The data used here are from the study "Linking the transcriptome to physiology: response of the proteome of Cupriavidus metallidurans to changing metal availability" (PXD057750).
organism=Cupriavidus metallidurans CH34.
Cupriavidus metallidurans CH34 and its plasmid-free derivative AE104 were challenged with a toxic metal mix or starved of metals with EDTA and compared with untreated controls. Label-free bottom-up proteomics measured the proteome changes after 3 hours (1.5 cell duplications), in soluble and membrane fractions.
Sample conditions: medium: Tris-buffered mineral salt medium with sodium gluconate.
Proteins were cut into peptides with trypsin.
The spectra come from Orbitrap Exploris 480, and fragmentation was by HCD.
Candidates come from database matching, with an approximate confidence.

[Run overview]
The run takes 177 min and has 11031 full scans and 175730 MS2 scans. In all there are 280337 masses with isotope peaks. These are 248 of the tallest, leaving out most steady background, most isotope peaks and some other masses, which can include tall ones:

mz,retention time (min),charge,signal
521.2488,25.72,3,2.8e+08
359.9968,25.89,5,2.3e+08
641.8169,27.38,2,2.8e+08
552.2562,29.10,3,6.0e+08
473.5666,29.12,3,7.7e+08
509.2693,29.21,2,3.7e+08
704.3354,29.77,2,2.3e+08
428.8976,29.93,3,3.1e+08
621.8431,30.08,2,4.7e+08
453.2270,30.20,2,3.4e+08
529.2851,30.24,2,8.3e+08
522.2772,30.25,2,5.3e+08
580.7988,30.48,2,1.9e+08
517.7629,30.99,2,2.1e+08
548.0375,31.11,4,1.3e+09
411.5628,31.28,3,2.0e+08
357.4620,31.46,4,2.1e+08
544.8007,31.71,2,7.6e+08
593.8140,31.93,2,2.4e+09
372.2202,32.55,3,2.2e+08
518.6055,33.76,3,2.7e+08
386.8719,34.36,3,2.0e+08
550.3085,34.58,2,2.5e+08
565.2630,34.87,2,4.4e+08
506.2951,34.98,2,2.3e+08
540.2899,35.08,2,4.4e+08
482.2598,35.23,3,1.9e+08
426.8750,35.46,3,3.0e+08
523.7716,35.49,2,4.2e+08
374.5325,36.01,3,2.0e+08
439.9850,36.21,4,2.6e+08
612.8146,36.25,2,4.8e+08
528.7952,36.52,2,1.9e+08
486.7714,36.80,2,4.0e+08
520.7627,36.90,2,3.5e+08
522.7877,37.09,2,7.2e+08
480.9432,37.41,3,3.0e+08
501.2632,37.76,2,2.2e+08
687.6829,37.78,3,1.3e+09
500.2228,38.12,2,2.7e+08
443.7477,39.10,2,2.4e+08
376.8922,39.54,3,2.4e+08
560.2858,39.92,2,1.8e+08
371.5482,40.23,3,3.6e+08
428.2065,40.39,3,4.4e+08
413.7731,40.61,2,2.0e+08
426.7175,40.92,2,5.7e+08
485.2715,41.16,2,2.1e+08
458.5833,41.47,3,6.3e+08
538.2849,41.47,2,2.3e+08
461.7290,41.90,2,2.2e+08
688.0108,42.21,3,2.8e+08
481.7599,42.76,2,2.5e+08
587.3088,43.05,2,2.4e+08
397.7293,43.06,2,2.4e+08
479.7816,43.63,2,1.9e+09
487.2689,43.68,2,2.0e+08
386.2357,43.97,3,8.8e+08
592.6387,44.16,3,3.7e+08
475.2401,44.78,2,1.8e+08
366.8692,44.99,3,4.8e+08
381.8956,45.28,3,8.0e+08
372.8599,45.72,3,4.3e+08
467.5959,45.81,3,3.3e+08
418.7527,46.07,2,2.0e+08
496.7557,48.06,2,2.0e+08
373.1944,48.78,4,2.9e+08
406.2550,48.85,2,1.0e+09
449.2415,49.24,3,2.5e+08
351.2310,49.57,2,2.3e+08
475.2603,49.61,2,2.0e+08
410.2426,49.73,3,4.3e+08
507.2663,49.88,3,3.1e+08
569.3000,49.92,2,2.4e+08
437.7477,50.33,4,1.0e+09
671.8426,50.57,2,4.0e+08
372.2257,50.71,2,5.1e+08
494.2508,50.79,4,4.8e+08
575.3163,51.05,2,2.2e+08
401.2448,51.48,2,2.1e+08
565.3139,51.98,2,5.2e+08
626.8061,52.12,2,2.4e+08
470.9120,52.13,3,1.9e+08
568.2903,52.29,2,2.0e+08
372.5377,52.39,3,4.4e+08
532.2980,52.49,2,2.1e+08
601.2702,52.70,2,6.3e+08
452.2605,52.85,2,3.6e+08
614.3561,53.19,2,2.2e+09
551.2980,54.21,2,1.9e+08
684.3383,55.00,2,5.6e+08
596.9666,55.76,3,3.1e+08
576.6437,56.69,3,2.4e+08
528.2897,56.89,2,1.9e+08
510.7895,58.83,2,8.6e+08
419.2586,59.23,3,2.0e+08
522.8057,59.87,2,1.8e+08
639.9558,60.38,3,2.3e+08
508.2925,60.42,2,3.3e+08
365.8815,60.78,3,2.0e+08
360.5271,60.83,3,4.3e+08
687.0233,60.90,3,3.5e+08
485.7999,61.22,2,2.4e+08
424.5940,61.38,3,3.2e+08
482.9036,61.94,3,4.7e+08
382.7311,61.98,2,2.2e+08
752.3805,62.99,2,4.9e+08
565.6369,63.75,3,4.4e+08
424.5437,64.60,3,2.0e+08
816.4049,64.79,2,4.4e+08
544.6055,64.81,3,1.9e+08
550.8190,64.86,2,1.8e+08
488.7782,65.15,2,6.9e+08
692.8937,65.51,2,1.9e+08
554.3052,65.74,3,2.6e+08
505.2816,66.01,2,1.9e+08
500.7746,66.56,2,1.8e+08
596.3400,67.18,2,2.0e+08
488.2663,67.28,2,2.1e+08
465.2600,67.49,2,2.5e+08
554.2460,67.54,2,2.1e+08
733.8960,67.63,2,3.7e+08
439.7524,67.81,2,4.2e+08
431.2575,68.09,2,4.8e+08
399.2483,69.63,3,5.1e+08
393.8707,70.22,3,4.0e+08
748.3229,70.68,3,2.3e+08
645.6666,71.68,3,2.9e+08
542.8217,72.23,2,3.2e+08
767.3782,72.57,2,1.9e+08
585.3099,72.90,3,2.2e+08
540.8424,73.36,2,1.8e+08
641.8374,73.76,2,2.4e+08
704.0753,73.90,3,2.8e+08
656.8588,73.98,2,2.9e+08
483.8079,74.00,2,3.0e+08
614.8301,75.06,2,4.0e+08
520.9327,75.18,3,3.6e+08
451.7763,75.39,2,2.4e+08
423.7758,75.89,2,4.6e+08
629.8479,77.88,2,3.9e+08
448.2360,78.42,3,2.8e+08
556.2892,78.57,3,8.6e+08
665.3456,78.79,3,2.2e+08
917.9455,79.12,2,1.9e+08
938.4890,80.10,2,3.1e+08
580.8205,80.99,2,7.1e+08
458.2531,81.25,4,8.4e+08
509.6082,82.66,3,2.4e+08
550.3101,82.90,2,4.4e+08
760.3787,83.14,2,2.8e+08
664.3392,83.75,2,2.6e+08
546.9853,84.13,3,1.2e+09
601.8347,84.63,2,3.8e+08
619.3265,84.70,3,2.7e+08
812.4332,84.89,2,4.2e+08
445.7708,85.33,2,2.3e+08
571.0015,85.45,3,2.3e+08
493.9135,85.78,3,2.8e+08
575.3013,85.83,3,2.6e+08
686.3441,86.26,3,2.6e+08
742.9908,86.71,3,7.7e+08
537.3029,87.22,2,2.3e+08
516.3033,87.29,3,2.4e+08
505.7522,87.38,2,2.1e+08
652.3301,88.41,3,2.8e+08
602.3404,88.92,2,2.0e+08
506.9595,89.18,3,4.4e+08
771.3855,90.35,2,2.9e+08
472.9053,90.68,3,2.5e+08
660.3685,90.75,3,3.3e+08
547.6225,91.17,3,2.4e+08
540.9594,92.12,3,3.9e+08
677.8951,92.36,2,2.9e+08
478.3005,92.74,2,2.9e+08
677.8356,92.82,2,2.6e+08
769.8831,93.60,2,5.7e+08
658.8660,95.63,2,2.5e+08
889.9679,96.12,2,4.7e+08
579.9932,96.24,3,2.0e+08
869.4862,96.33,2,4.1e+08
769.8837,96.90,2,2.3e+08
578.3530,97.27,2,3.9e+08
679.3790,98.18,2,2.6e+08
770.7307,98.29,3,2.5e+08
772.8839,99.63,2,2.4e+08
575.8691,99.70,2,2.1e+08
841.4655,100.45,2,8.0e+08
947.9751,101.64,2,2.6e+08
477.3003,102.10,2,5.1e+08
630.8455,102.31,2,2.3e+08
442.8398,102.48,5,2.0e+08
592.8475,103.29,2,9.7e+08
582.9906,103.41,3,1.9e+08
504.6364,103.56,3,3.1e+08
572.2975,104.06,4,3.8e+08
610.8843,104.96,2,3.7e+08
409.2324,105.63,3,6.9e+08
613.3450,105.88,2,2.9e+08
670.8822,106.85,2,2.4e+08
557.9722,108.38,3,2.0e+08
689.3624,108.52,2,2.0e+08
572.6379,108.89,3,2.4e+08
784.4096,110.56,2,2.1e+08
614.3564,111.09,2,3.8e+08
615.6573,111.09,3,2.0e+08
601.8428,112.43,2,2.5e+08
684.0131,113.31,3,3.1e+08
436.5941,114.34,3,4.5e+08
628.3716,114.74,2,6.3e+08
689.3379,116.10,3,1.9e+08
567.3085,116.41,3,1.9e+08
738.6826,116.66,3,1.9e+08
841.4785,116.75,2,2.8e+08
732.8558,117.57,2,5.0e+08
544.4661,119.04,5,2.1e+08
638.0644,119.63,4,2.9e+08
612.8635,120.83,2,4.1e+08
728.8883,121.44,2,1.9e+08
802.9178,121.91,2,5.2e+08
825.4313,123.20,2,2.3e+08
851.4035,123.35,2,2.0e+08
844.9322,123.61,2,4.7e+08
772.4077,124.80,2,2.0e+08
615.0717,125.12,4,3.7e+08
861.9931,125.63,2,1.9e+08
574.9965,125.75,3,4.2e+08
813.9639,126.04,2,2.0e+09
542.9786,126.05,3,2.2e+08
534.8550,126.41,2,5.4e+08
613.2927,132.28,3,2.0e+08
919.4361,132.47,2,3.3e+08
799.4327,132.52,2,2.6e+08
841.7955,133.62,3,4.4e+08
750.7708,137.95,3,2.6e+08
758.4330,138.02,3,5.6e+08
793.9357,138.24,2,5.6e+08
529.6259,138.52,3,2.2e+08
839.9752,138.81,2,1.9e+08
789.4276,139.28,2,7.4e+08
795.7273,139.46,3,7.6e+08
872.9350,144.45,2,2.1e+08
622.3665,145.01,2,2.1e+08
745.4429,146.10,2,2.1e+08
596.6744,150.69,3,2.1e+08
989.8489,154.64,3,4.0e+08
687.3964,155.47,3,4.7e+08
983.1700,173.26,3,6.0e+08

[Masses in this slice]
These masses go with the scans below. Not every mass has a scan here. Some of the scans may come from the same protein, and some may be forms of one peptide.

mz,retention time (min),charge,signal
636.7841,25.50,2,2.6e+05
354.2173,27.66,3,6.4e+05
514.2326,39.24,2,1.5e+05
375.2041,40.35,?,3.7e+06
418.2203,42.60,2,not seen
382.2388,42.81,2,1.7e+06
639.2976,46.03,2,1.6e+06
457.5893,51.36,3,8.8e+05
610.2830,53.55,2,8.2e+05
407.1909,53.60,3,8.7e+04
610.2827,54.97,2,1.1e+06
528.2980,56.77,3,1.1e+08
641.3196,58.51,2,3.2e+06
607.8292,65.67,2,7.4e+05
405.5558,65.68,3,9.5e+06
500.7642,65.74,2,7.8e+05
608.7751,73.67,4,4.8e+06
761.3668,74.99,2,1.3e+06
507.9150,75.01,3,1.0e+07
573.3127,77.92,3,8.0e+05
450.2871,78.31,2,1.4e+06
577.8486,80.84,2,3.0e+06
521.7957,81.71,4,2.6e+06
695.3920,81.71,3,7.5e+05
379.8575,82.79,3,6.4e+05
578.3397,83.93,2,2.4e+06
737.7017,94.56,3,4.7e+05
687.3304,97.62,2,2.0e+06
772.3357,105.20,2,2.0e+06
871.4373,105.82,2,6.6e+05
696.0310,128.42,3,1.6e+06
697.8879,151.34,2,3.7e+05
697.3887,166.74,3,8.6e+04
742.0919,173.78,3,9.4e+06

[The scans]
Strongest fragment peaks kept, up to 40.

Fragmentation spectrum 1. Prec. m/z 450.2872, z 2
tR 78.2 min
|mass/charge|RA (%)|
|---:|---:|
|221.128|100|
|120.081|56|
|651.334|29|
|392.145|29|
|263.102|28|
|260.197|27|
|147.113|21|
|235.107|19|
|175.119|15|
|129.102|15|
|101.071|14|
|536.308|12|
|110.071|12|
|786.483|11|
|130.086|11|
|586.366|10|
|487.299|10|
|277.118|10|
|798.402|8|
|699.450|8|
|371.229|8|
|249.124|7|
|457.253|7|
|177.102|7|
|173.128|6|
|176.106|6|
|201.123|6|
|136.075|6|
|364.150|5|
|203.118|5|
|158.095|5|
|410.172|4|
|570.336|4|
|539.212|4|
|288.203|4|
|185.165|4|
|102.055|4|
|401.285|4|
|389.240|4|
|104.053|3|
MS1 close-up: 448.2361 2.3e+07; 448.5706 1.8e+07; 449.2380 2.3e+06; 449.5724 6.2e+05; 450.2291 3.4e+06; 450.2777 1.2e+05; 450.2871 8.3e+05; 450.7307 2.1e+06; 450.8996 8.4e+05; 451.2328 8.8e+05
Rank 1: LSLVQALR - 90%
Source protein: Diguanylate cyclase/phosphodiesterase (Rmet_3974, Q1LG84)
Peak identities: imm(Q) (101.071); y1-17 (158.095); a2 (173.128); y1 (175.119); b2 (201.123); y2 (288.203); y4 (487.299); y5 (586.366); y6 (699.450); y7 (786.483)
Probable second peptide in the scan: TFDFEIK, 2+, precursor 450.23. Ions: y1 (147.113); b2 (249.124); y2 (260.197); b3 (364.150); y3 (389.240); y4 (536.308); y5 (651.334); y6 (798.402)

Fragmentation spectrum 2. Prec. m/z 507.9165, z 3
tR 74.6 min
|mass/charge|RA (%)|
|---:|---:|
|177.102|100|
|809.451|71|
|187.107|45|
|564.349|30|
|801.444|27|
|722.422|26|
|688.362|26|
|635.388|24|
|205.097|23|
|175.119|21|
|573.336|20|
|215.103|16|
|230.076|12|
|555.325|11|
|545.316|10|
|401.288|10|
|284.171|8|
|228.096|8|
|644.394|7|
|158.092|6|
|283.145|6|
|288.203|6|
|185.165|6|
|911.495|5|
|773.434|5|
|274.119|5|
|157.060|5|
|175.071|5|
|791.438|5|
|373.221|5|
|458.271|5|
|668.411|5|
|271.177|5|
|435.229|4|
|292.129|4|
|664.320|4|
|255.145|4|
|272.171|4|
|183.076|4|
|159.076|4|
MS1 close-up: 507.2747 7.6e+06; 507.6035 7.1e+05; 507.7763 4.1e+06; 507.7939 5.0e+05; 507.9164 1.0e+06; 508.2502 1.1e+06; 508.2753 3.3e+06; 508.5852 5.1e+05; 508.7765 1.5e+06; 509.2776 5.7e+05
Rank 1: GGDAFYDQISALHK - 90%
Source protein: Replication-associated recombination protein A (ycaJ, Q1LQJ6)
Peak identities: b3 (230.076); y2 (284.171); y5 (555.325); y6 (668.411); y8 (911.495)
Probable second peptide in the scan: GFSSAYLLR, 2+, precursor 507.27. Ions: y1 (175.119); b2 (205.097); y2 (288.203); b3 (292.129); y3 (401.288); y4 (564.349); y5 (635.388); y6 (722.422); y7 (809.451)

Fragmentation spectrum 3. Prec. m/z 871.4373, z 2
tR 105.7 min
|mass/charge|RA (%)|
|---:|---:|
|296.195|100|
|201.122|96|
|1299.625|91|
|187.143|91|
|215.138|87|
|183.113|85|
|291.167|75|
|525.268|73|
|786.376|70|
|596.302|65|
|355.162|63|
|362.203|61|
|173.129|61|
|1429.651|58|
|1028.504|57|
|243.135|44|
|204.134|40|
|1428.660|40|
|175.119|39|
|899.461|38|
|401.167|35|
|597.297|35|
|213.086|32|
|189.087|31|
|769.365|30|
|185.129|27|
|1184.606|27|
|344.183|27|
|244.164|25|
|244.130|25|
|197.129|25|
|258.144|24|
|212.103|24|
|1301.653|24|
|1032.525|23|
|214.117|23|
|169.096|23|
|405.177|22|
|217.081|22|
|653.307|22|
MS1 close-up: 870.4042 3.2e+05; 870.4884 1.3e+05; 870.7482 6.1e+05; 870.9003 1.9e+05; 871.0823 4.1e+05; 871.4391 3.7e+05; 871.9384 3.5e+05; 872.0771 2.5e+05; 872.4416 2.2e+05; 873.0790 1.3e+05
Rank 1: no peptide assigned

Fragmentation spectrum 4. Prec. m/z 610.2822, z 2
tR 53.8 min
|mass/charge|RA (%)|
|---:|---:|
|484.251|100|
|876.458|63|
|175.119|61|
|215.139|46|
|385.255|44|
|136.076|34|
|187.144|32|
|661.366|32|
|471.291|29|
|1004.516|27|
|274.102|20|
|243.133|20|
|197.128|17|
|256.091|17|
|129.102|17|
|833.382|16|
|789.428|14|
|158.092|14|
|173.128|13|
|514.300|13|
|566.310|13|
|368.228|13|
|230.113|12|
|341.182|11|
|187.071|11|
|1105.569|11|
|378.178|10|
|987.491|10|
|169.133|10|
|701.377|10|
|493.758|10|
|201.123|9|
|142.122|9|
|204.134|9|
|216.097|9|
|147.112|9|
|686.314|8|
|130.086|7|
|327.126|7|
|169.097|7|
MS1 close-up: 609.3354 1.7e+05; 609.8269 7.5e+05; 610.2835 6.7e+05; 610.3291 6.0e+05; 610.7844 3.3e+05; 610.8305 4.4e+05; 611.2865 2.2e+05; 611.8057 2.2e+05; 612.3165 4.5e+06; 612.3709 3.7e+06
Rank 1: ADSLFSDPPDR - 99%
Source protein: Replication-associated recombination protein A (ycaJ, Q1LQJ6)
Peak identities: y1-17 (158.092); y1 (175.119); b2 (187.071); b3-18 (256.091); b3 (274.102); y4 (484.251); y6 (686.314)
Probable second peptide in the scan: LTQSQFEPIR, 2+, precursor 609.83. Ions: b2 (215.139); y3 (385.255); y4 (514.300); y5 (661.366); y6 (789.428); y7 (876.458); y8 (1004.516); y9 (1105.569)

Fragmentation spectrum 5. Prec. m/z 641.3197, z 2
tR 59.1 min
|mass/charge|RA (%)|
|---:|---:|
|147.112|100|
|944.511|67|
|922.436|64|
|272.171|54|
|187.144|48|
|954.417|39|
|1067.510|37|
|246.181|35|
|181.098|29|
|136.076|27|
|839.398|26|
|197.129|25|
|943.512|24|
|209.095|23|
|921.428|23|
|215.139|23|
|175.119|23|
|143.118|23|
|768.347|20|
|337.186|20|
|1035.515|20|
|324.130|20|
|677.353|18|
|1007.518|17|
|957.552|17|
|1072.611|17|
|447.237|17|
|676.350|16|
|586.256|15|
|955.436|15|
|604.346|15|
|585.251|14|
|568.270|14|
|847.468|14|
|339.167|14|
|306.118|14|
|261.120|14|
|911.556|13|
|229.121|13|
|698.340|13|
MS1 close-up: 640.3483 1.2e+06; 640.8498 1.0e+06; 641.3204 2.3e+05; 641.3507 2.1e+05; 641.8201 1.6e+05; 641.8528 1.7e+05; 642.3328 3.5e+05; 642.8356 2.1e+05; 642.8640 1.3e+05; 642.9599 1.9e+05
Rank 1: ITLDAAETYER - 99%
Source protein: Replication-associated recombination protein A (ycaJ, Q1LQJ6)
Peak identities: imm(Y) (136.076); y1 (175.119); a2 (187.144); b2-18 (197.129); b2 (215.139); y4 (568.270); y6 (768.347); y7 (839.398); y8 (954.417); y9 (1067.510)

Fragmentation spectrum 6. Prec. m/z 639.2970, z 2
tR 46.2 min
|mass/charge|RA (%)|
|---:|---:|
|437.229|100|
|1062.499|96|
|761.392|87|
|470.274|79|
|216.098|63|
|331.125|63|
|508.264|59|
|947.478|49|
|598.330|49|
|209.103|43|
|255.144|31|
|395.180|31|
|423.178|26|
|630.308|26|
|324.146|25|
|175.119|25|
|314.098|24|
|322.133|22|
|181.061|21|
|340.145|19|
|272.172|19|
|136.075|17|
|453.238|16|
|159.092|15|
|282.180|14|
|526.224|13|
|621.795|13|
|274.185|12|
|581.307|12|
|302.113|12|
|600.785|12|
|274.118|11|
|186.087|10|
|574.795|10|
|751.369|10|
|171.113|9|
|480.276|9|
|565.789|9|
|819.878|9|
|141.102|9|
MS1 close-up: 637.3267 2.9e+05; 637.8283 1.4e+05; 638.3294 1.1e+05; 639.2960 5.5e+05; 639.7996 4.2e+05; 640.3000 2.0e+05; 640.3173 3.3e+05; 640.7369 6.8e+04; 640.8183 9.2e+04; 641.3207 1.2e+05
Rank 1: SQDWYQPTPR - 99%
Source protein: Replication-associated recombination protein A (ycaJ, Q1LQJ6)
Peak identities: imm(Y) (136.075); imm(W) (159.092); y1 (175.119); b2 (216.098); y2-17 (255.144); y2 (272.172); internal-DW-28 (274.118); internal-DW (302.113); b3-17 (314.098); b3 (331.125); y4 (470.274); y5-17 (581.307); y5 (598.330); y6 (761.392); y7 (947.478); y8 (1062.499)

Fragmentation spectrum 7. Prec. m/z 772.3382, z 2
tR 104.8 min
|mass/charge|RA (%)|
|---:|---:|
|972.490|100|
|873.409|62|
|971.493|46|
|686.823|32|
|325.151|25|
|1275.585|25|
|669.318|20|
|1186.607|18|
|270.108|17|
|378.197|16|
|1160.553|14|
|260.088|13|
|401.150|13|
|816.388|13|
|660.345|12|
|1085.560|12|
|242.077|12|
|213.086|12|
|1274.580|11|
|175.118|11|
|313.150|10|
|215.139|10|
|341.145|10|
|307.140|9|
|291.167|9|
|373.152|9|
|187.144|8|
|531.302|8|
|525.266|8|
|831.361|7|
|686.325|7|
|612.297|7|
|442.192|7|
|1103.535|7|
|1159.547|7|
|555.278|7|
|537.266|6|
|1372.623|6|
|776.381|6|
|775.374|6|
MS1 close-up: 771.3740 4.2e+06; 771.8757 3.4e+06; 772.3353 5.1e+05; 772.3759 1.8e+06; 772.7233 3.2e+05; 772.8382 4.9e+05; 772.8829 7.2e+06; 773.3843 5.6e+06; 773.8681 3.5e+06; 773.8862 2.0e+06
Rank 1: GSDPDGALYWFC[Carbamidomethyl]R - 90%
Source protein: Replication-associated recombination protein A (ycaJ, Q1LQJ6)
Peak identities: y1 (175.118); b3-18 (242.077); b3 (260.088); y5 (831.361)
Probable second peptide in the scan: GDSVTLVGFGSFSSGK, 2+, precursor 772.88. Ions: y3 (291.167); y4 (378.197); y5 (525.266); y6 (612.297); y7 (669.318); y8 (816.388); y9 (873.409); y11 (1085.560); y12 (1186.607)

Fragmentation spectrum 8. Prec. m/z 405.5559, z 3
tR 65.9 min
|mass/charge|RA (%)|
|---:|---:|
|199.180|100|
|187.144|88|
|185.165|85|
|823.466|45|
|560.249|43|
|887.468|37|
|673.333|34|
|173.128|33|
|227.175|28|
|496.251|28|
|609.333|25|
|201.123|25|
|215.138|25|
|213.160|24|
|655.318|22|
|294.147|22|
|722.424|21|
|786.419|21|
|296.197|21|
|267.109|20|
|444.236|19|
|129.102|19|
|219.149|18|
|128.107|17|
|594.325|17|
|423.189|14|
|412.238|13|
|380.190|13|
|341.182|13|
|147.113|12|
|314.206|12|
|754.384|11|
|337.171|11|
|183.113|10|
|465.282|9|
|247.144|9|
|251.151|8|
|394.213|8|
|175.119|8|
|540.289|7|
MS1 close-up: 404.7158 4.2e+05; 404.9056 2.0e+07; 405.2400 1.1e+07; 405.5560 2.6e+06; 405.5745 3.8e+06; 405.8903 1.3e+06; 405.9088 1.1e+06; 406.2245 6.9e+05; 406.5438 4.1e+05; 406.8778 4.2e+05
Rank 1: TLVFVDEVHR - 99%
Source protein: Replication-associated recombination protein A (ycaJ, Q1LQJ6)
Peak identities: y1 (175.119); a2 (187.144); b2 (215.138); b3-18 (296.197); b3 (314.206); y3-17 (394.213); y4 (540.289); y5 (655.318); y6 (754.384)
Probable second peptide in the scan: ILVTLLHEM[Oxidation]K, 3+, precursor 404.91. Ions: y1 (147.113); b2 (227.175); y2 (294.147); y3 (423.189); y4 (560.249); y5 (673.333); y6 (786.419); y7 (887.468)

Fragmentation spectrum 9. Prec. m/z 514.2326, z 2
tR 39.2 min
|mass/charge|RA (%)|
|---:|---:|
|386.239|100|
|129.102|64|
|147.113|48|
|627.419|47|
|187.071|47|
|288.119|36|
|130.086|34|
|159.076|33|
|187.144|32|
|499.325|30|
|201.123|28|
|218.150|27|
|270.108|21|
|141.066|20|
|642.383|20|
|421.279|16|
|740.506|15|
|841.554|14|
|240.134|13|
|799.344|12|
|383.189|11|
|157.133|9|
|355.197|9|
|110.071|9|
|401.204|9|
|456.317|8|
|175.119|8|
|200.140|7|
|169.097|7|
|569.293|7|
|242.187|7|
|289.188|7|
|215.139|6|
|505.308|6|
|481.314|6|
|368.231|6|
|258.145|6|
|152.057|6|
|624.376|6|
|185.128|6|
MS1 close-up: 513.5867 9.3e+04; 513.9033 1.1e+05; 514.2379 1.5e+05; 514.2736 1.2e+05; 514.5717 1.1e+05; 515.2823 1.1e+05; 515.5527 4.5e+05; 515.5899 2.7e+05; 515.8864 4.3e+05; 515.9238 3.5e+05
Rank 1: DLDDAWHR - 90%
Source protein: Replication-associated recombination protein A (ycaJ, Q1LQJ6)
Peak identities: imm(H) (110.071); y1 (175.119); a2 (201.123); y4 (569.293); y6 (799.344)

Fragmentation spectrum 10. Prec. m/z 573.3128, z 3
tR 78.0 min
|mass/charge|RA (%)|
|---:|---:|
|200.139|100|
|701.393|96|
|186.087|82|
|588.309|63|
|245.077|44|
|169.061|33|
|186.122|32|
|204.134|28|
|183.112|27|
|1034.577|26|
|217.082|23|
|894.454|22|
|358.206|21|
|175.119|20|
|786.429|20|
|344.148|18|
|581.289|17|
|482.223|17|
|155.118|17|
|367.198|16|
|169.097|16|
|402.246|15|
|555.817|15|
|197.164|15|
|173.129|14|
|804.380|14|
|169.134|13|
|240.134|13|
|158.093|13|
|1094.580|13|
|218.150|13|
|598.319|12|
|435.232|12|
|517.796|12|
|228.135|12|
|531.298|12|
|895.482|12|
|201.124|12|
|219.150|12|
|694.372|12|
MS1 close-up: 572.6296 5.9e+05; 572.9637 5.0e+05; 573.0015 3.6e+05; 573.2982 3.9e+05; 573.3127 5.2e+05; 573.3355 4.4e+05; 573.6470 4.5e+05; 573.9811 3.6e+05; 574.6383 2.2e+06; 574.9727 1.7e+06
Rank 1: NIDEVIGQQHLLGPGK - 45%; or other - 55%
Source protein: Replication-associated recombination protein A (ycaJ, Q1LQJ6), if the peptide is right
Peak identities: a2 (200.139); y2 (204.134); b2 (228.135); internal-DEV (344.148); y4 (358.206); y10^2+ (517.796); y10 (1034.577)

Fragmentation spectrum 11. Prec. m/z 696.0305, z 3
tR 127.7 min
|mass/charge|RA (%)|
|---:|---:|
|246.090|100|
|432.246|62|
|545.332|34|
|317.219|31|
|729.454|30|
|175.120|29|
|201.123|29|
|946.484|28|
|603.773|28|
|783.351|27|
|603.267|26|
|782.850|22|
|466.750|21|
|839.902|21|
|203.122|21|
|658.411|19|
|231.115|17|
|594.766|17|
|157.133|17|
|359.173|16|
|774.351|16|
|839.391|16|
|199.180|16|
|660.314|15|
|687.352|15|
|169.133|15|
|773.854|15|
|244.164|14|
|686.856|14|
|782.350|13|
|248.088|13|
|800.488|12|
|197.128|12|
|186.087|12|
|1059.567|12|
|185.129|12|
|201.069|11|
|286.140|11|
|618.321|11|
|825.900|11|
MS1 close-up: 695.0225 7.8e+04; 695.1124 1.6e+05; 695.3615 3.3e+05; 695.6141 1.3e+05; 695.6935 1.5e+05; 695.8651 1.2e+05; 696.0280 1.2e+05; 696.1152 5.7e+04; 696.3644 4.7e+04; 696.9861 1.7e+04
Rank 1: NAGVDAVDTALLGSALSENLR - 90%
Source protein: Replication-associated recombination protein A (ycaJ, Q1LQJ6)
Peak identities: y1 (175.120); b2 (186.087); y5 (618.321); y9 (946.484); y10 (1059.567)

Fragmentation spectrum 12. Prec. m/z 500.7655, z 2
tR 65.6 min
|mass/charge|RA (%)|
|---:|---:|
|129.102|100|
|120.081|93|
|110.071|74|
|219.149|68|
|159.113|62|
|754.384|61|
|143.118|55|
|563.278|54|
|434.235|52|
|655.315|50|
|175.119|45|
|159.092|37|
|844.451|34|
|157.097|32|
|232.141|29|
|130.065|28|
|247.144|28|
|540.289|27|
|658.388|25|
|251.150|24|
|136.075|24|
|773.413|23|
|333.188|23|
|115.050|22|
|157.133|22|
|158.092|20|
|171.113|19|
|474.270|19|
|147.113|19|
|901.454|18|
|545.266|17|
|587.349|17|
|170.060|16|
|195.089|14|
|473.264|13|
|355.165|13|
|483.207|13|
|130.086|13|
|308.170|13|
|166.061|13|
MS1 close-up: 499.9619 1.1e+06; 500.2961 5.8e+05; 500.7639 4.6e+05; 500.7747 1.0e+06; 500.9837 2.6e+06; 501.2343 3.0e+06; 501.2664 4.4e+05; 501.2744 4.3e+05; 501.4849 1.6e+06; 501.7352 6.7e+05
Against scan 8, the neutral mass is about 214.13 Da lighter. Shared peaks include that scan's y1, y4, y5 and y6.
Rank 1: VFVDEVHR - 99%
Source protein: Replication-associated recombination protein A (ycaJ, Q1LQJ6)
Peak identities: imm(H) (110.071); imm(F) (120.081); y1-17 (158.092); y1 (175.119); a2 (219.149); b2 (247.144); y4 (540.289); y5 (655.315); y6 (754.384); y7 (901.454)

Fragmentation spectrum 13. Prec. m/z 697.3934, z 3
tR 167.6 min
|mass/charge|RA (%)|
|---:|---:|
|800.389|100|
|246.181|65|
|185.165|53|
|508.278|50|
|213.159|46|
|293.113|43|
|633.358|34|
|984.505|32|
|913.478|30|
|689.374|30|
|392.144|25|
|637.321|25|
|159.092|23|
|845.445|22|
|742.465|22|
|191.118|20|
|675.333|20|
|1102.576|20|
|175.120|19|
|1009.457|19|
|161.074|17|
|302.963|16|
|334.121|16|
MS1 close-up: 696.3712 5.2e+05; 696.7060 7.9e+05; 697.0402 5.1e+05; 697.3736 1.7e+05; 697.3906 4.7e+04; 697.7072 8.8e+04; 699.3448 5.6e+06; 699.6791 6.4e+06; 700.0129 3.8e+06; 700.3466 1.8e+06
Rank 1: unidentified
Some peaks fit a peptide that may have been co-isolated: VLAFEDLGMEAIYEFDVK, 3+, precursor 697.01. Ions: b2 (213.159); y2 (246.181); y4 (508.278); y5 (637.321); b6 (675.333); b8 (845.445); y8 (984.505)

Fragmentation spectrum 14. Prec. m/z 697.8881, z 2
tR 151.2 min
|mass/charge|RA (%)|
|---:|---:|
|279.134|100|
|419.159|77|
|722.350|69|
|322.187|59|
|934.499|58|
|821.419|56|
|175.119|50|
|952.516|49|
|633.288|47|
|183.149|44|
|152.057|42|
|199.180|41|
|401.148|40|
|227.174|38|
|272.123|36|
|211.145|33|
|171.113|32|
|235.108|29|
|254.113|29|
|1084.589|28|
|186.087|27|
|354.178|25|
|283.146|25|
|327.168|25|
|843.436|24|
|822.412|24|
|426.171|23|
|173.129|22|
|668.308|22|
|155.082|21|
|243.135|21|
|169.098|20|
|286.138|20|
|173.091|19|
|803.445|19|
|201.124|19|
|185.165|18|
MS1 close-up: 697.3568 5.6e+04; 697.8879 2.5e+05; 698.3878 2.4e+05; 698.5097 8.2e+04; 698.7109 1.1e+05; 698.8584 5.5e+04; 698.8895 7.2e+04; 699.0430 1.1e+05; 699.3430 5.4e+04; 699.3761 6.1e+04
Rank 1: FSLLLVGIDDFR - 95%
Source protein: Diguanylate cyclase/phosphodiesterase (Rmet_3974, Q1LG84)
Peak identities: y1 (175.119); b2 (235.108); internal-GID (286.138); y2 (322.187); y6 (722.350); y7 (821.419); y8 (934.499)

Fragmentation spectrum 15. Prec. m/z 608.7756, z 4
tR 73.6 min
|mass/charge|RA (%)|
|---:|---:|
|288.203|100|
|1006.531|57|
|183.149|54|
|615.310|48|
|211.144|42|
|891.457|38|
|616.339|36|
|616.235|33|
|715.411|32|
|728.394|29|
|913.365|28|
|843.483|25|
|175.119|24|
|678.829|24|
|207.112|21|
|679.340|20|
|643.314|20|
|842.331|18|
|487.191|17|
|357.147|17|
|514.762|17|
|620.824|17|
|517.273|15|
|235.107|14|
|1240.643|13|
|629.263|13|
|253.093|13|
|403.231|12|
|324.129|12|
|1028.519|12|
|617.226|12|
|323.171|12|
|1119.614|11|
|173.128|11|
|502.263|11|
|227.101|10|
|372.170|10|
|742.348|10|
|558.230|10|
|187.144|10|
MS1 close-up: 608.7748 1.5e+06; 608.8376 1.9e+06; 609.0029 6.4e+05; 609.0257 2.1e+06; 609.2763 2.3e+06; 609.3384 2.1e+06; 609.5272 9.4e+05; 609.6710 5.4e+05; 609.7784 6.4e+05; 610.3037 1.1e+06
Rank 1: YAHDEPEAYAAGEHYLPDDLR - 99%
Source protein: Replication-associated recombination protein A (ycaJ, Q1LQJ6)
Peak identities: y1 (175.119); internal-LP-28 (183.149); a2 (207.112); internal-LP (211.144); internal-EP (227.101); b2 (235.107); internal-HD (253.093); y2 (288.203); internal-AHD (324.129); b6^2+ (357.147); b3 (372.170); y3 (403.231); b4 (487.191); y8^2+ (514.762); y5 (615.310); b5 (616.235); b12-18^2+ (629.263); y11^2+ (643.314); y12^2+ (678.829); y6 (728.394); b7 (842.331); y7 (891.457); b8 (913.365); y8 (1028.519)

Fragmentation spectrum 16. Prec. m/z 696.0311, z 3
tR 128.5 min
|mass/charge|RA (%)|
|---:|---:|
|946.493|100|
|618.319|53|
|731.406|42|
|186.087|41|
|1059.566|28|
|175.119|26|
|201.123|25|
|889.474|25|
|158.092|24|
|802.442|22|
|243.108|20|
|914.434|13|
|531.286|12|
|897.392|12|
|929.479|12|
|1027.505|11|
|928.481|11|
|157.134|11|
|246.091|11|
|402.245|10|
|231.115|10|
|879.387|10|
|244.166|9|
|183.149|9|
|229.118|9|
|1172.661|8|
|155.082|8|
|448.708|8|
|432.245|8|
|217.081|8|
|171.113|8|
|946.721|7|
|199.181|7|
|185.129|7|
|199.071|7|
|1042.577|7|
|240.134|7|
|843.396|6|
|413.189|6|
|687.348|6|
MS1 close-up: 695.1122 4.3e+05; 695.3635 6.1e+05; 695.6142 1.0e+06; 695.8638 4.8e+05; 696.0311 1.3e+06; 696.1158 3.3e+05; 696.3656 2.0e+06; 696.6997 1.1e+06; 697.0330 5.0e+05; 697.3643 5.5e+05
The same precursor as scan 11. Shared peaks include that scan's b2, y1, y5, y9 and y10.
Rank 1: NAGVDAVDTALLGSALSENLR - 99%
Source protein: Replication-associated recombination protein A (ycaJ, Q1LQJ6)
Peak identities: internal-AL-28 (157.134); a2 (158.092); internal-AV (171.113); y1 (175.119); internal-AL (185.129); b2 (186.087); internal-DT-18 (199.071); internal-LS (201.123); internal-DT (217.081); b3 (243.108); y3 (402.245); y4 (531.286); y5 (618.319); y6 (731.406); y7 (802.442); y8 (889.474); b10-17 (897.392); y9-18 (928.481); y9-17 (929.479); y9 (946.493); b11 (1027.505); y10 (1059.566); y11 (1172.661)

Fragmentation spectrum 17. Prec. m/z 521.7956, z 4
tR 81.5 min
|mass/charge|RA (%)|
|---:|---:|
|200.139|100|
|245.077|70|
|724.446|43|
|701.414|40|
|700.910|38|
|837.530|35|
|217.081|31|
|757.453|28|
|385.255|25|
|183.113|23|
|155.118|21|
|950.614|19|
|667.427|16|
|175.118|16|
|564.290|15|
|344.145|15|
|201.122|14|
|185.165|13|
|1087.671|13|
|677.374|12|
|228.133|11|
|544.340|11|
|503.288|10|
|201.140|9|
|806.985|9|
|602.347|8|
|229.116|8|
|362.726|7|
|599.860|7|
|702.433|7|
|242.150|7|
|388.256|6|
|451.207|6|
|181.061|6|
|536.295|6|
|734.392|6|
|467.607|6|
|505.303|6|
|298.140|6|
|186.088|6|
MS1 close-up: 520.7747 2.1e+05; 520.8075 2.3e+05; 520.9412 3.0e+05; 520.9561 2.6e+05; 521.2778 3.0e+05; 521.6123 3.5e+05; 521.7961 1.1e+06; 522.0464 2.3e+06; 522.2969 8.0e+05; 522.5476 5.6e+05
Rank 1: NIDEVIGQQHLLGPGKPLR - 99%
Source protein: Replication-associated recombination protein A (ycaJ, Q1LQJ6)
Peak identities: y1 (175.118); internal-GQ (186.088); a2 (200.139); internal-ID-28 (201.122); a2 13C (201.140); internal-DE-28 (217.081); b2 (228.133); internal-ID (229.116); internal-DE (245.077); internal-DEV (344.145); y7^2+ (362.726); y3 (385.255); internal-GQQH (451.207); y13^3+ (467.607); y14^3+ (505.303); y10^2+ (544.340); y11-17^2+ (599.860); y6 (667.427); y13^2+ (700.910); y13^2+ 13C (701.414); y7 (724.446); y14^2+ (757.453); y15^2+ (806.985); y8 (837.530); y9 (950.614); y10 (1087.671)

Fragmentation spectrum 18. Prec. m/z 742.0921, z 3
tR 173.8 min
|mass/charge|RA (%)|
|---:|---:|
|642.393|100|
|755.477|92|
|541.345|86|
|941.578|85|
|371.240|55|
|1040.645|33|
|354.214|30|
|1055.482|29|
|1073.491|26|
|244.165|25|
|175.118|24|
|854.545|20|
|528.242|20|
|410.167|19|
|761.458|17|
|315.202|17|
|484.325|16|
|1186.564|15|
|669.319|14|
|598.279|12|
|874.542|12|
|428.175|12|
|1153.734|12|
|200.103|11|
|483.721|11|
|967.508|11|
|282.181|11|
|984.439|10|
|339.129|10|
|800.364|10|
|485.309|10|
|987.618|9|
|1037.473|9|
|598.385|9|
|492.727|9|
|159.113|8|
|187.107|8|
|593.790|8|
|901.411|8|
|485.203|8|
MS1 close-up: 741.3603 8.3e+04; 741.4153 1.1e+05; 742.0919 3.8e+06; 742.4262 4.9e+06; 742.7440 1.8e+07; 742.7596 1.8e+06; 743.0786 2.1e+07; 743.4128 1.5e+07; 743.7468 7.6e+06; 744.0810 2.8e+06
Rank 1: LGSPEGELALAQALLYLAVAPK - 90%
Source protein: Replication-associated recombination protein A (ycaJ, Q1LQJ6)
Peak identities: y2 (244.165); y3 (315.202); y5 (485.309); y6 (598.385); y7 (761.458); y8 (874.542); b10 (967.508); y9 (987.618)

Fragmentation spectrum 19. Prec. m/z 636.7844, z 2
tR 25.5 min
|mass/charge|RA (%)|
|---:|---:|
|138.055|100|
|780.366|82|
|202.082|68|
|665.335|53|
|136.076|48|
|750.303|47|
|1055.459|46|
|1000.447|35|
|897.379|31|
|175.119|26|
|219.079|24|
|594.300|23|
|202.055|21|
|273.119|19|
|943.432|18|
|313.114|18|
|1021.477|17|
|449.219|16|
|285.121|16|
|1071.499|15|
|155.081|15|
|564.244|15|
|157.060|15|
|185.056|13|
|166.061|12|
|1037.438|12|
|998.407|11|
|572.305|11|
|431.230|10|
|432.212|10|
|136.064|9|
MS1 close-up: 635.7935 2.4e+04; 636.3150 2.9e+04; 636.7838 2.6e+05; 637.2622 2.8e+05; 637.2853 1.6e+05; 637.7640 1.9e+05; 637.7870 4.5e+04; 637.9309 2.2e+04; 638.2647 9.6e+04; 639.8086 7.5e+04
Rank 1: SNAGYN[Deamidated]AYNAAR - 99%
Source protein: Replication-associated recombination protein A (ycaJ, Q1LQJ6)
Peak identities: imm(Y) (136.076); y1 (175.119); b2-17 (185.056); b2 (202.082); b3 (273.119); b4-17 (313.114); y4 (431.230); y5 (594.300); y6 (665.335); y7 (780.366); y8 (943.432); y9 (1000.447); y10 (1071.499)

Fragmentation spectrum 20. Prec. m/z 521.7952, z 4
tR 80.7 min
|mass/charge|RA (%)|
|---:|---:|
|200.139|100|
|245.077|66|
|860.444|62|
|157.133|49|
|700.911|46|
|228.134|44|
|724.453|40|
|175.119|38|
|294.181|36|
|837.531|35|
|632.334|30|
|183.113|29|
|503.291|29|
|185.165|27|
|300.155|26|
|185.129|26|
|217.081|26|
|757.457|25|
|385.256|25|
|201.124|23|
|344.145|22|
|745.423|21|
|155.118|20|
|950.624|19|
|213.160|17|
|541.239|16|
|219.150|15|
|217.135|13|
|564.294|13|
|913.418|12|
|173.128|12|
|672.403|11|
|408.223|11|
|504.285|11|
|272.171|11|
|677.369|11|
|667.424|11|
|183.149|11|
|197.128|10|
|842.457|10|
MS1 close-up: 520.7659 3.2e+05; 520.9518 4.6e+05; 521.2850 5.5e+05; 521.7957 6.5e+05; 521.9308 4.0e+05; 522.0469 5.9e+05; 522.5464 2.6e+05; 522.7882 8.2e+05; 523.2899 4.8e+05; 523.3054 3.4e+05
Same precursor as scan 17. The peaks in common include that scan's y1, y3, y6, y7, y8, y9, y13^2+ and y14^2+.
Rank 1: NIDEVIGQQHLLGPGKPLR - 99%
Source protein: Replication-associated recombination protein A (ycaJ, Q1LQJ6)
Peak identities: y1 (175.119); a2 (200.139); b2 (228.134); internal-DEV (344.145); y3 (385.256); y6 (667.424); y12^2+ (672.403); y13^2+ (700.911); y7 (724.453); y14^2+ (757.457); y8 (837.531); y9 (950.624)

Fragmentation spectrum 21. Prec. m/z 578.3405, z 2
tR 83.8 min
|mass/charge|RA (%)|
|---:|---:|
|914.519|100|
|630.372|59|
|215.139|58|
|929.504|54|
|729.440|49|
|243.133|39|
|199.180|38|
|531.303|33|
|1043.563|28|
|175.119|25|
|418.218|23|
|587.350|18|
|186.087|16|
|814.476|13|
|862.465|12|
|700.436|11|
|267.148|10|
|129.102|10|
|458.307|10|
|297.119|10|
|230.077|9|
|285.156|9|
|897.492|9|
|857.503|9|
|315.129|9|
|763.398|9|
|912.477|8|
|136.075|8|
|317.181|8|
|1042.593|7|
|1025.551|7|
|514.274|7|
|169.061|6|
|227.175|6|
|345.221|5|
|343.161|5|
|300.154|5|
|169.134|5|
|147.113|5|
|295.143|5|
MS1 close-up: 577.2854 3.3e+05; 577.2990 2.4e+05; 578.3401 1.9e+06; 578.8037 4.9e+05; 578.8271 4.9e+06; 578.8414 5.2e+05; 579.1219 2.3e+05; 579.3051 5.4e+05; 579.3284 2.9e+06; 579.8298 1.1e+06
Rank 1: LLN[Deamidated]NIEIVAR - 98%
Source protein: Replication-associated recombination protein A (ycaJ, Q1LQJ6)
Peak identities: y1 (175.119); a2 (199.180); b2 (227.175); internal-LN[Deamidated]N (343.161); y3 (345.221); y4 (458.307); y5 (587.350); y6 (700.436); y7 (814.476); y8-17 (912.477); y8 (929.504); y9 (1042.593)

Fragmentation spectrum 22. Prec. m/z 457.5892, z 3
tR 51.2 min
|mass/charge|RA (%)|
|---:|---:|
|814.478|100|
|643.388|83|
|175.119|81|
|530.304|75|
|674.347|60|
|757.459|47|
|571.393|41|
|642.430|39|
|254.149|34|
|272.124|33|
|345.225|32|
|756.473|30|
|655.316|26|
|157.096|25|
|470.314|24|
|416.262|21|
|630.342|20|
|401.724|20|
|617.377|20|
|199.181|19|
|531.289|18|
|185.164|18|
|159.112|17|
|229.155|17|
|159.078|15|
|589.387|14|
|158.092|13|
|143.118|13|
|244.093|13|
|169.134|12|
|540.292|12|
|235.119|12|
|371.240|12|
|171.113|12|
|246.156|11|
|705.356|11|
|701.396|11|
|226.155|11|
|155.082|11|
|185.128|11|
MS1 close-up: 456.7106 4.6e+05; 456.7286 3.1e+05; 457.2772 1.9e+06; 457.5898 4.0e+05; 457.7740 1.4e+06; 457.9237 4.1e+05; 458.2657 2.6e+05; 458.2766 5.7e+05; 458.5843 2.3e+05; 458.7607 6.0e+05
Compared with scan 8, the neutral mass is about 156.10 Da heavier. The peaks in common include scan 8's y1, y4 and y5. Shifted by that mass: scan 8's b2 to 371.240 (b3 here), b3 to 470.314 (b4 here).
Rank 1: RTLVFVDEVHR - 95%
Source protein: Replication-associated recombination protein A (ycaJ, Q1LQJ6)
Peak identities: y1-17 (158.092); y1 (175.119); b3 (371.240); b4 (470.314); y4 (540.292); a5 (589.387); b5 (617.377); y5 (655.316)
Probable second peptide in the scan: VGDALIVAR, 2+, precursor 457.28. Ions: b2 (157.096); y2 (246.156); b3 (272.124); y3 (345.225); y5 (571.393); y6 (642.430); y7 (757.459); y8 (814.478)

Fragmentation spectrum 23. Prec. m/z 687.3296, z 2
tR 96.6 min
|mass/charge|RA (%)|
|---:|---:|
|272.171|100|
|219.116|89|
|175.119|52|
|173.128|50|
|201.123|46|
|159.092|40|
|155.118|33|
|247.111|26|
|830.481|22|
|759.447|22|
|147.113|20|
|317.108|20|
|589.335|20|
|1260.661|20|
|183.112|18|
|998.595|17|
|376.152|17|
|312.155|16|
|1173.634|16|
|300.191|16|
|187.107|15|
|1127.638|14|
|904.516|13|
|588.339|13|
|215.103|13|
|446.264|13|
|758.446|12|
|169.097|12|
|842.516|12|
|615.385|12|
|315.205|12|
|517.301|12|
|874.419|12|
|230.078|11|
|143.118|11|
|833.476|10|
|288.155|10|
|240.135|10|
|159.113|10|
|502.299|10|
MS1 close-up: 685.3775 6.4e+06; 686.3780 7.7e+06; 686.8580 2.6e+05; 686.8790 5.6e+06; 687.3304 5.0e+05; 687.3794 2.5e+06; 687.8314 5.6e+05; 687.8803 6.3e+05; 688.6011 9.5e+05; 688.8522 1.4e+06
Rank 1: MAWEDIGLADPR - 60%; or other - 40%
Source protein: Replication-associated recombination protein A (ycaJ, Q1LQJ6), if the peptide is right
Peak identities: imm(W) (159.092); y1 (175.119); y2 (272.171)
Probable second peptide in the scan: ISGGDLAAVAAGLEK, 2+, precursor 686.38. Ions: y1 (147.113); b2 (201.123); y4 (446.264); y5 (517.301); y6 (588.339); y8 (758.446)

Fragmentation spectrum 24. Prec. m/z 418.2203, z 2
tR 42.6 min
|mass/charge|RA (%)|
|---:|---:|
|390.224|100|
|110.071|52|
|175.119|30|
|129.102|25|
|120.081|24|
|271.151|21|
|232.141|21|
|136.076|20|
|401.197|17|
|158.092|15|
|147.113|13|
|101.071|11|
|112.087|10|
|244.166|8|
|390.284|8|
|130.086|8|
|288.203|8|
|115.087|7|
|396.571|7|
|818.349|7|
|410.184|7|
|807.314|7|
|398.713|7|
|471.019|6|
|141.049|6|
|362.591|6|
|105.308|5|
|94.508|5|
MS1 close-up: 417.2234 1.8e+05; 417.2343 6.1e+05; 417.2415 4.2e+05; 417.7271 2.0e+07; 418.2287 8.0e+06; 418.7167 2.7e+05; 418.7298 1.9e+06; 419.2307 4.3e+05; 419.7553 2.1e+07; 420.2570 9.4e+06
Rank 1: unassigned

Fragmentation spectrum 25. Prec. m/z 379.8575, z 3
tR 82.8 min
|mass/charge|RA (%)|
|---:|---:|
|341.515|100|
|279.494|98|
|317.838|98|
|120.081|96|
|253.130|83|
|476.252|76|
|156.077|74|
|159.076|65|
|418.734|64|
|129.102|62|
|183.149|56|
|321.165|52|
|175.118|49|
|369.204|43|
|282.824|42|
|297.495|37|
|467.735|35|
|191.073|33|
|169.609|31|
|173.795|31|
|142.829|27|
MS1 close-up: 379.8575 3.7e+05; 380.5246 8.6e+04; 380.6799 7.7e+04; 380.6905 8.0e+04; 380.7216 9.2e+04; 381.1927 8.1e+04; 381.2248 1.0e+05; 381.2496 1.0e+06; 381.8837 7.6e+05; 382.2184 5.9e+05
Rank 1: unidentified

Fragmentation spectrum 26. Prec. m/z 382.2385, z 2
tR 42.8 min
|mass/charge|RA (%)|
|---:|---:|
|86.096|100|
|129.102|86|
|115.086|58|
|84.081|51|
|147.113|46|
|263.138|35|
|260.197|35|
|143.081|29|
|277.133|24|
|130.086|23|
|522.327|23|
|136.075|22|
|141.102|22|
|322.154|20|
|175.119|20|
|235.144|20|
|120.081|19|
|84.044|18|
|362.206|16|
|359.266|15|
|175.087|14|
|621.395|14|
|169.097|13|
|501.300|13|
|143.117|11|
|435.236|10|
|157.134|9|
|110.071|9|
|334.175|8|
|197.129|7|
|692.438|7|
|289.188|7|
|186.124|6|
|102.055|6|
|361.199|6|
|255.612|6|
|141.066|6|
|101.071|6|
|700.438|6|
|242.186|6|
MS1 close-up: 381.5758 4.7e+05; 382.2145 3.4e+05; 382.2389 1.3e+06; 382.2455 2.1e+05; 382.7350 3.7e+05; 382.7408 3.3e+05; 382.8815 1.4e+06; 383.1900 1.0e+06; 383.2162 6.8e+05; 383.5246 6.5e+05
Rank 1: AAVYVLK - 99%
Source protein: Replication-associated recombination protein A (ycaJ, Q1LQJ6)
Peak identities: imm(K-17) (84.081); imm(L/I) (86.096); a2 (115.086); y1-18 (129.102); y1-17 (130.086); imm(Y) (136.075); b2 (143.081); y1 (147.113); internal-VY-28 (235.144); y2-18 (242.186); y2 (260.197); internal-VY (263.138); internal-AVY (334.175); y3 (359.266); internal-VYV (362.206); y4 (522.327); y5 (621.395); y6 (692.438)

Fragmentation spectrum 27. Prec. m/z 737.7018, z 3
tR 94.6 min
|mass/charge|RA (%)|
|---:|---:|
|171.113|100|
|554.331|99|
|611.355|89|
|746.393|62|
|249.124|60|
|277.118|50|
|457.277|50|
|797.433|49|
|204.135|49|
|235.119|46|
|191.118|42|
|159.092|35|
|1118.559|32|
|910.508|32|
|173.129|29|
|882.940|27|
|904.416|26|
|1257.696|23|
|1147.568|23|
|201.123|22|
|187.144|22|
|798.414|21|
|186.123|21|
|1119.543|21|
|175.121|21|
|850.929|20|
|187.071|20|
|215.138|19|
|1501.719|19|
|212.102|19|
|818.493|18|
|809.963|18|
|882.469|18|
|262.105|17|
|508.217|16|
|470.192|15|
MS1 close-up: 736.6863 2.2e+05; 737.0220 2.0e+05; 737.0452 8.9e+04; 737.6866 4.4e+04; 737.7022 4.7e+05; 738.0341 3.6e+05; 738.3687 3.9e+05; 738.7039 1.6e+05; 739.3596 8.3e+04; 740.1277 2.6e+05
Rank 1: VAFESGEPHSM[Oxidation]ILWGPPGVGK - 90%
Source protein: Replication-associated recombination protein A (ycaJ, Q1LQJ6)
Peak identities: imm(W) (159.092); b2 (171.113); y2-18 (186.123); internal-GE (187.071); y2 (204.135); internal-PH (235.119); internal-FE-28 (249.124); internal-FE (277.118); y5 (457.277); y6 (554.331); y7 (611.355); y14^2+ (746.393); y8 (797.433); y17^2+ (882.940); y9 (910.508)

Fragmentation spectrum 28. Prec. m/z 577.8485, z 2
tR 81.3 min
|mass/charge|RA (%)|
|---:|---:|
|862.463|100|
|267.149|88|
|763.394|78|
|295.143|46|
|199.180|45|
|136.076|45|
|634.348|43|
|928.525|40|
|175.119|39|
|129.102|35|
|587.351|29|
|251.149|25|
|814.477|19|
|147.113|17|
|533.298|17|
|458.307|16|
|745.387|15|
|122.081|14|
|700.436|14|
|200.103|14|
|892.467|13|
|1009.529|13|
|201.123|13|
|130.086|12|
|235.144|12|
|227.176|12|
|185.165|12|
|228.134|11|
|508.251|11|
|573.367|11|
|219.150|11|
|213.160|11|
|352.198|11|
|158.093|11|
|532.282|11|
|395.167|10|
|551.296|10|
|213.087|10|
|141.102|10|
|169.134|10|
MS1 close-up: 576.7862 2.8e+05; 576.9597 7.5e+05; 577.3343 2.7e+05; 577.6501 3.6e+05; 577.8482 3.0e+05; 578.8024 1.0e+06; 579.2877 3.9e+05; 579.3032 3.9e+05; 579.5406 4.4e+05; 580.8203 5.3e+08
Relative to scan 21, this peptide measures about 0.98 Da lighter. Shared peaks include scan 21's b2, y1, y4, y5, y6 and y7. Shifted by that mass: that scan's y8 to 928.525.
Rank 1: LLNNIEIVAR - 99%
Source protein: Replication-associated recombination protein A (ycaJ, Q1LQJ6)
Peak identities: y1-17 (158.093); y1 (175.119); a2 (199.180); b2 (227.176); y4 (458.307); y5 (587.351); y6 (700.436); y7 (814.477); y8 (928.525)
Probable second peptide in the scan: FFVETSLGTR, 2+, precursor 578.80. Ions: b2 (295.143); y6 (634.348); y7 (763.394); y8 (862.463); y9 (1009.529)

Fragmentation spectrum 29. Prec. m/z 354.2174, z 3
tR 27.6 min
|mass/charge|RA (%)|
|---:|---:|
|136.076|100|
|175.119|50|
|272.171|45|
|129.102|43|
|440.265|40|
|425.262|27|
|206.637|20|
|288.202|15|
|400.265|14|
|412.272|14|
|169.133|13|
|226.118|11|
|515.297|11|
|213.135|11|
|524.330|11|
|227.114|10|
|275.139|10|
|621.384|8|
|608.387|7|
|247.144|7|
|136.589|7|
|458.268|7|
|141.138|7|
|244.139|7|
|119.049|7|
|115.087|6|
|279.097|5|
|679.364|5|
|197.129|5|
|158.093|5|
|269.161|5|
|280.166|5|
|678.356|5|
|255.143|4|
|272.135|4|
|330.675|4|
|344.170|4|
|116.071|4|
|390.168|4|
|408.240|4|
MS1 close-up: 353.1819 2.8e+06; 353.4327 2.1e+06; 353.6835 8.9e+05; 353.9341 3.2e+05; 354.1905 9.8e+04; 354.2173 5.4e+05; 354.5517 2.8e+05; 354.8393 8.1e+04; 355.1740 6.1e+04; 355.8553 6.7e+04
Rank 1: SRPVPVHLR - 99%
Source protein: Replication-associated recombination protein A (ycaJ, Q1LQJ6)
Peak identities: y1-17 (158.093); y1 (175.119); y3^2+ (213.135); b2-17 (227.114); b2 (244.139); b5^2+ (269.161); y2 (288.202); y3-17 (408.240); y3 (425.262); b4 (440.265); y4 (524.330); y5 (621.384)

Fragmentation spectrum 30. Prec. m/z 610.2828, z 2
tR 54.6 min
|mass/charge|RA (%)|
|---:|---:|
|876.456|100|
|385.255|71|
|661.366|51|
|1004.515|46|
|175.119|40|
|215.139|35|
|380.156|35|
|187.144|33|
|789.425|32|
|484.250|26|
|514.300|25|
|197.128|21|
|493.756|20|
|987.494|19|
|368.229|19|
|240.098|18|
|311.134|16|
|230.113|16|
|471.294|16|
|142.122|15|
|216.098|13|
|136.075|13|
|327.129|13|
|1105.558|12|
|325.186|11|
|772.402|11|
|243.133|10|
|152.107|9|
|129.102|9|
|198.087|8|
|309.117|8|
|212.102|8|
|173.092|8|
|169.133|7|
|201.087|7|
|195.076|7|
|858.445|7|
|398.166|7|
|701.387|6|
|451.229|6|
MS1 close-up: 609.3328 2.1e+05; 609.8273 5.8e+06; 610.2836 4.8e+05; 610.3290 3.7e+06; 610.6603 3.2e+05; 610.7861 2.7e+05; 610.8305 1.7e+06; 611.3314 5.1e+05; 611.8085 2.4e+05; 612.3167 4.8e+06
Rank 1: ADSLFSDPPDR - 60%; or other - 40%
Source protein: Replication-associated recombination protein A (ycaJ, Q1LQJ6), if the peptide is right
Peak identities: y1 (175.119); y4 (484.250)

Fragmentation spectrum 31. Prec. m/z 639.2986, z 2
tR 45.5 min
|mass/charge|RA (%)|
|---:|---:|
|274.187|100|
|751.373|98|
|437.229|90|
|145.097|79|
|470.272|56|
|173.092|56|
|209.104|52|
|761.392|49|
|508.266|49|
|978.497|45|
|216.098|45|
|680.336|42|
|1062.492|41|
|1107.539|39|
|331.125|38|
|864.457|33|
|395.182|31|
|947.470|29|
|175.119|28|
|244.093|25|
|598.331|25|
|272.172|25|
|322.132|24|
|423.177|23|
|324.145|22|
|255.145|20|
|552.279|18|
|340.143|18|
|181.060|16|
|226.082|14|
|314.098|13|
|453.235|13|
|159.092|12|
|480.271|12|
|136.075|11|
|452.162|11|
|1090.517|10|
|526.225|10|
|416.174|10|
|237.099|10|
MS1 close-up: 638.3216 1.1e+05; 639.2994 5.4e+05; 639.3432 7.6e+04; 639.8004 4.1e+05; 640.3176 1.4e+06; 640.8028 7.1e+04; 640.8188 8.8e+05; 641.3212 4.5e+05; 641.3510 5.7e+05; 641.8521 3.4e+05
Same precursor as scan 6. Shared peaks include scan 6's b3, y1, y2, y4, y5, y6, y7 and y8.
Rank 1: SQDWYQPTPR - 99%
Source protein: Replication-associated recombination protein A (ycaJ, Q1LQJ6)
Peak identities: imm(Y) (136.075); imm(W) (159.092); y1 (175.119); b2 (216.098); y2-17 (255.145); y2 (272.172); b3-17 (314.098); b3 (331.125); y4 (470.272); y5 (598.331); y6 (761.392); y7 (947.470); y8 (1062.492)

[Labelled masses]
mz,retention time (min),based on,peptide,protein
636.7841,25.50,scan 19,SNAGYN[Deamidated]AYNAAR,ycaJ
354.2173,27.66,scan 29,SRPVPVHLR,ycaJ
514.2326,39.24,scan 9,DLDDAWHR,ycaJ
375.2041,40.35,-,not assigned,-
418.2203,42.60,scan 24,not assigned,-
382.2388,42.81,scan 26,AAVYVLK,ycaJ
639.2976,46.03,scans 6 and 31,SQDWYQPTPR,ycaJ
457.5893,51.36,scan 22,RTLVFVDEVHR,ycaJ
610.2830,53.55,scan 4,ADSLFSDPPDR,ycaJ
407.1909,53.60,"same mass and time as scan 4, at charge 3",ADSLFSDPPDR,ycaJ
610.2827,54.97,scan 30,ADSLFSDPPDR (uncertain),"ycaJ, if the peptide is right"
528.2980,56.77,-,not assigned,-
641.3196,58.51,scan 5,ITLDAAETYER,ycaJ
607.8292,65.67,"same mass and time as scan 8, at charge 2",TLVFVDEVHR,ycaJ
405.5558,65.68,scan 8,TLVFVDEVHR,ycaJ
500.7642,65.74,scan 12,VFVDEVHR,ycaJ
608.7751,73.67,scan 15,YAHDEPEAYAAGEHYLPDDLR,ycaJ
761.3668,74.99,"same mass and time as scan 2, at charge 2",GGDAFYDQISALHK,ycaJ
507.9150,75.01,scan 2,GGDAFYDQISALHK,ycaJ
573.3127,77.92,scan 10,NIDEVIGQQHLLGPGK (only a guess),"ycaJ, if the peptide is right"
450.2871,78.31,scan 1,LSLVQALR,Diguanylate cyclase/phosphodiesterase (Q1LG84)
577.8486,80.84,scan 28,LLNNIEIVAR,ycaJ
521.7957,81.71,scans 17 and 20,NIDEVIGQQHLLGPGKPLR,ycaJ
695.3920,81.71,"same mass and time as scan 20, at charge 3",NIDEVIGQQHLLGPGKPLR,ycaJ
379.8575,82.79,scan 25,not assigned,-
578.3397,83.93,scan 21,LLN[Deamidated]NIEIVAR,ycaJ
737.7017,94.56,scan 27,VAFESGEPHSM[Oxidation]ILWGPPGVGK,ycaJ
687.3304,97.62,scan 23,MAWEDIGLADPR (uncertain),"ycaJ, if the peptide is right"
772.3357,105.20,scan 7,GSDPDGALYWFC[Carbamidomethyl]R,ycaJ
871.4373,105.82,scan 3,not assigned,-
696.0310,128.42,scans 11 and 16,NAGVDAVDTALLGSALSENLR,ycaJ
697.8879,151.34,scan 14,FSLLLVGIDDFR,Diguanylate cyclase/phosphodiesterase (Q1LG84)
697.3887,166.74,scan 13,not assigned,-
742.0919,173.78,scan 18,LGSPEGELALAQALLYLAVAPK,ycaJ

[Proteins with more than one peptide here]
- Scans 1 and 14: 2 peptides of Diguanylate cyclase/phosphodiesterase (Rmet_3974, Q1LG84). These scans cover residues 46-57 and 187-194 of its 441 residues.
- Scans 2, 4, 5, 6, 7, 8, 9, 11, 12, 15, 16, 17, 18, 19, 20, 21, 22, 26, 27, 28, 29 and 31: 18 peptides of Replication-associated recombination protein A (ycaJ, Q1LQJ6). These scans cover residues 2-12, 25-64, 108-118, 158-164, 206-215, 219-239, 244-257, 261-273, 306-350, 358-366, 384-414 and 429-436 of its 445 residues. Scans 10, 23 and 30 may belong here too.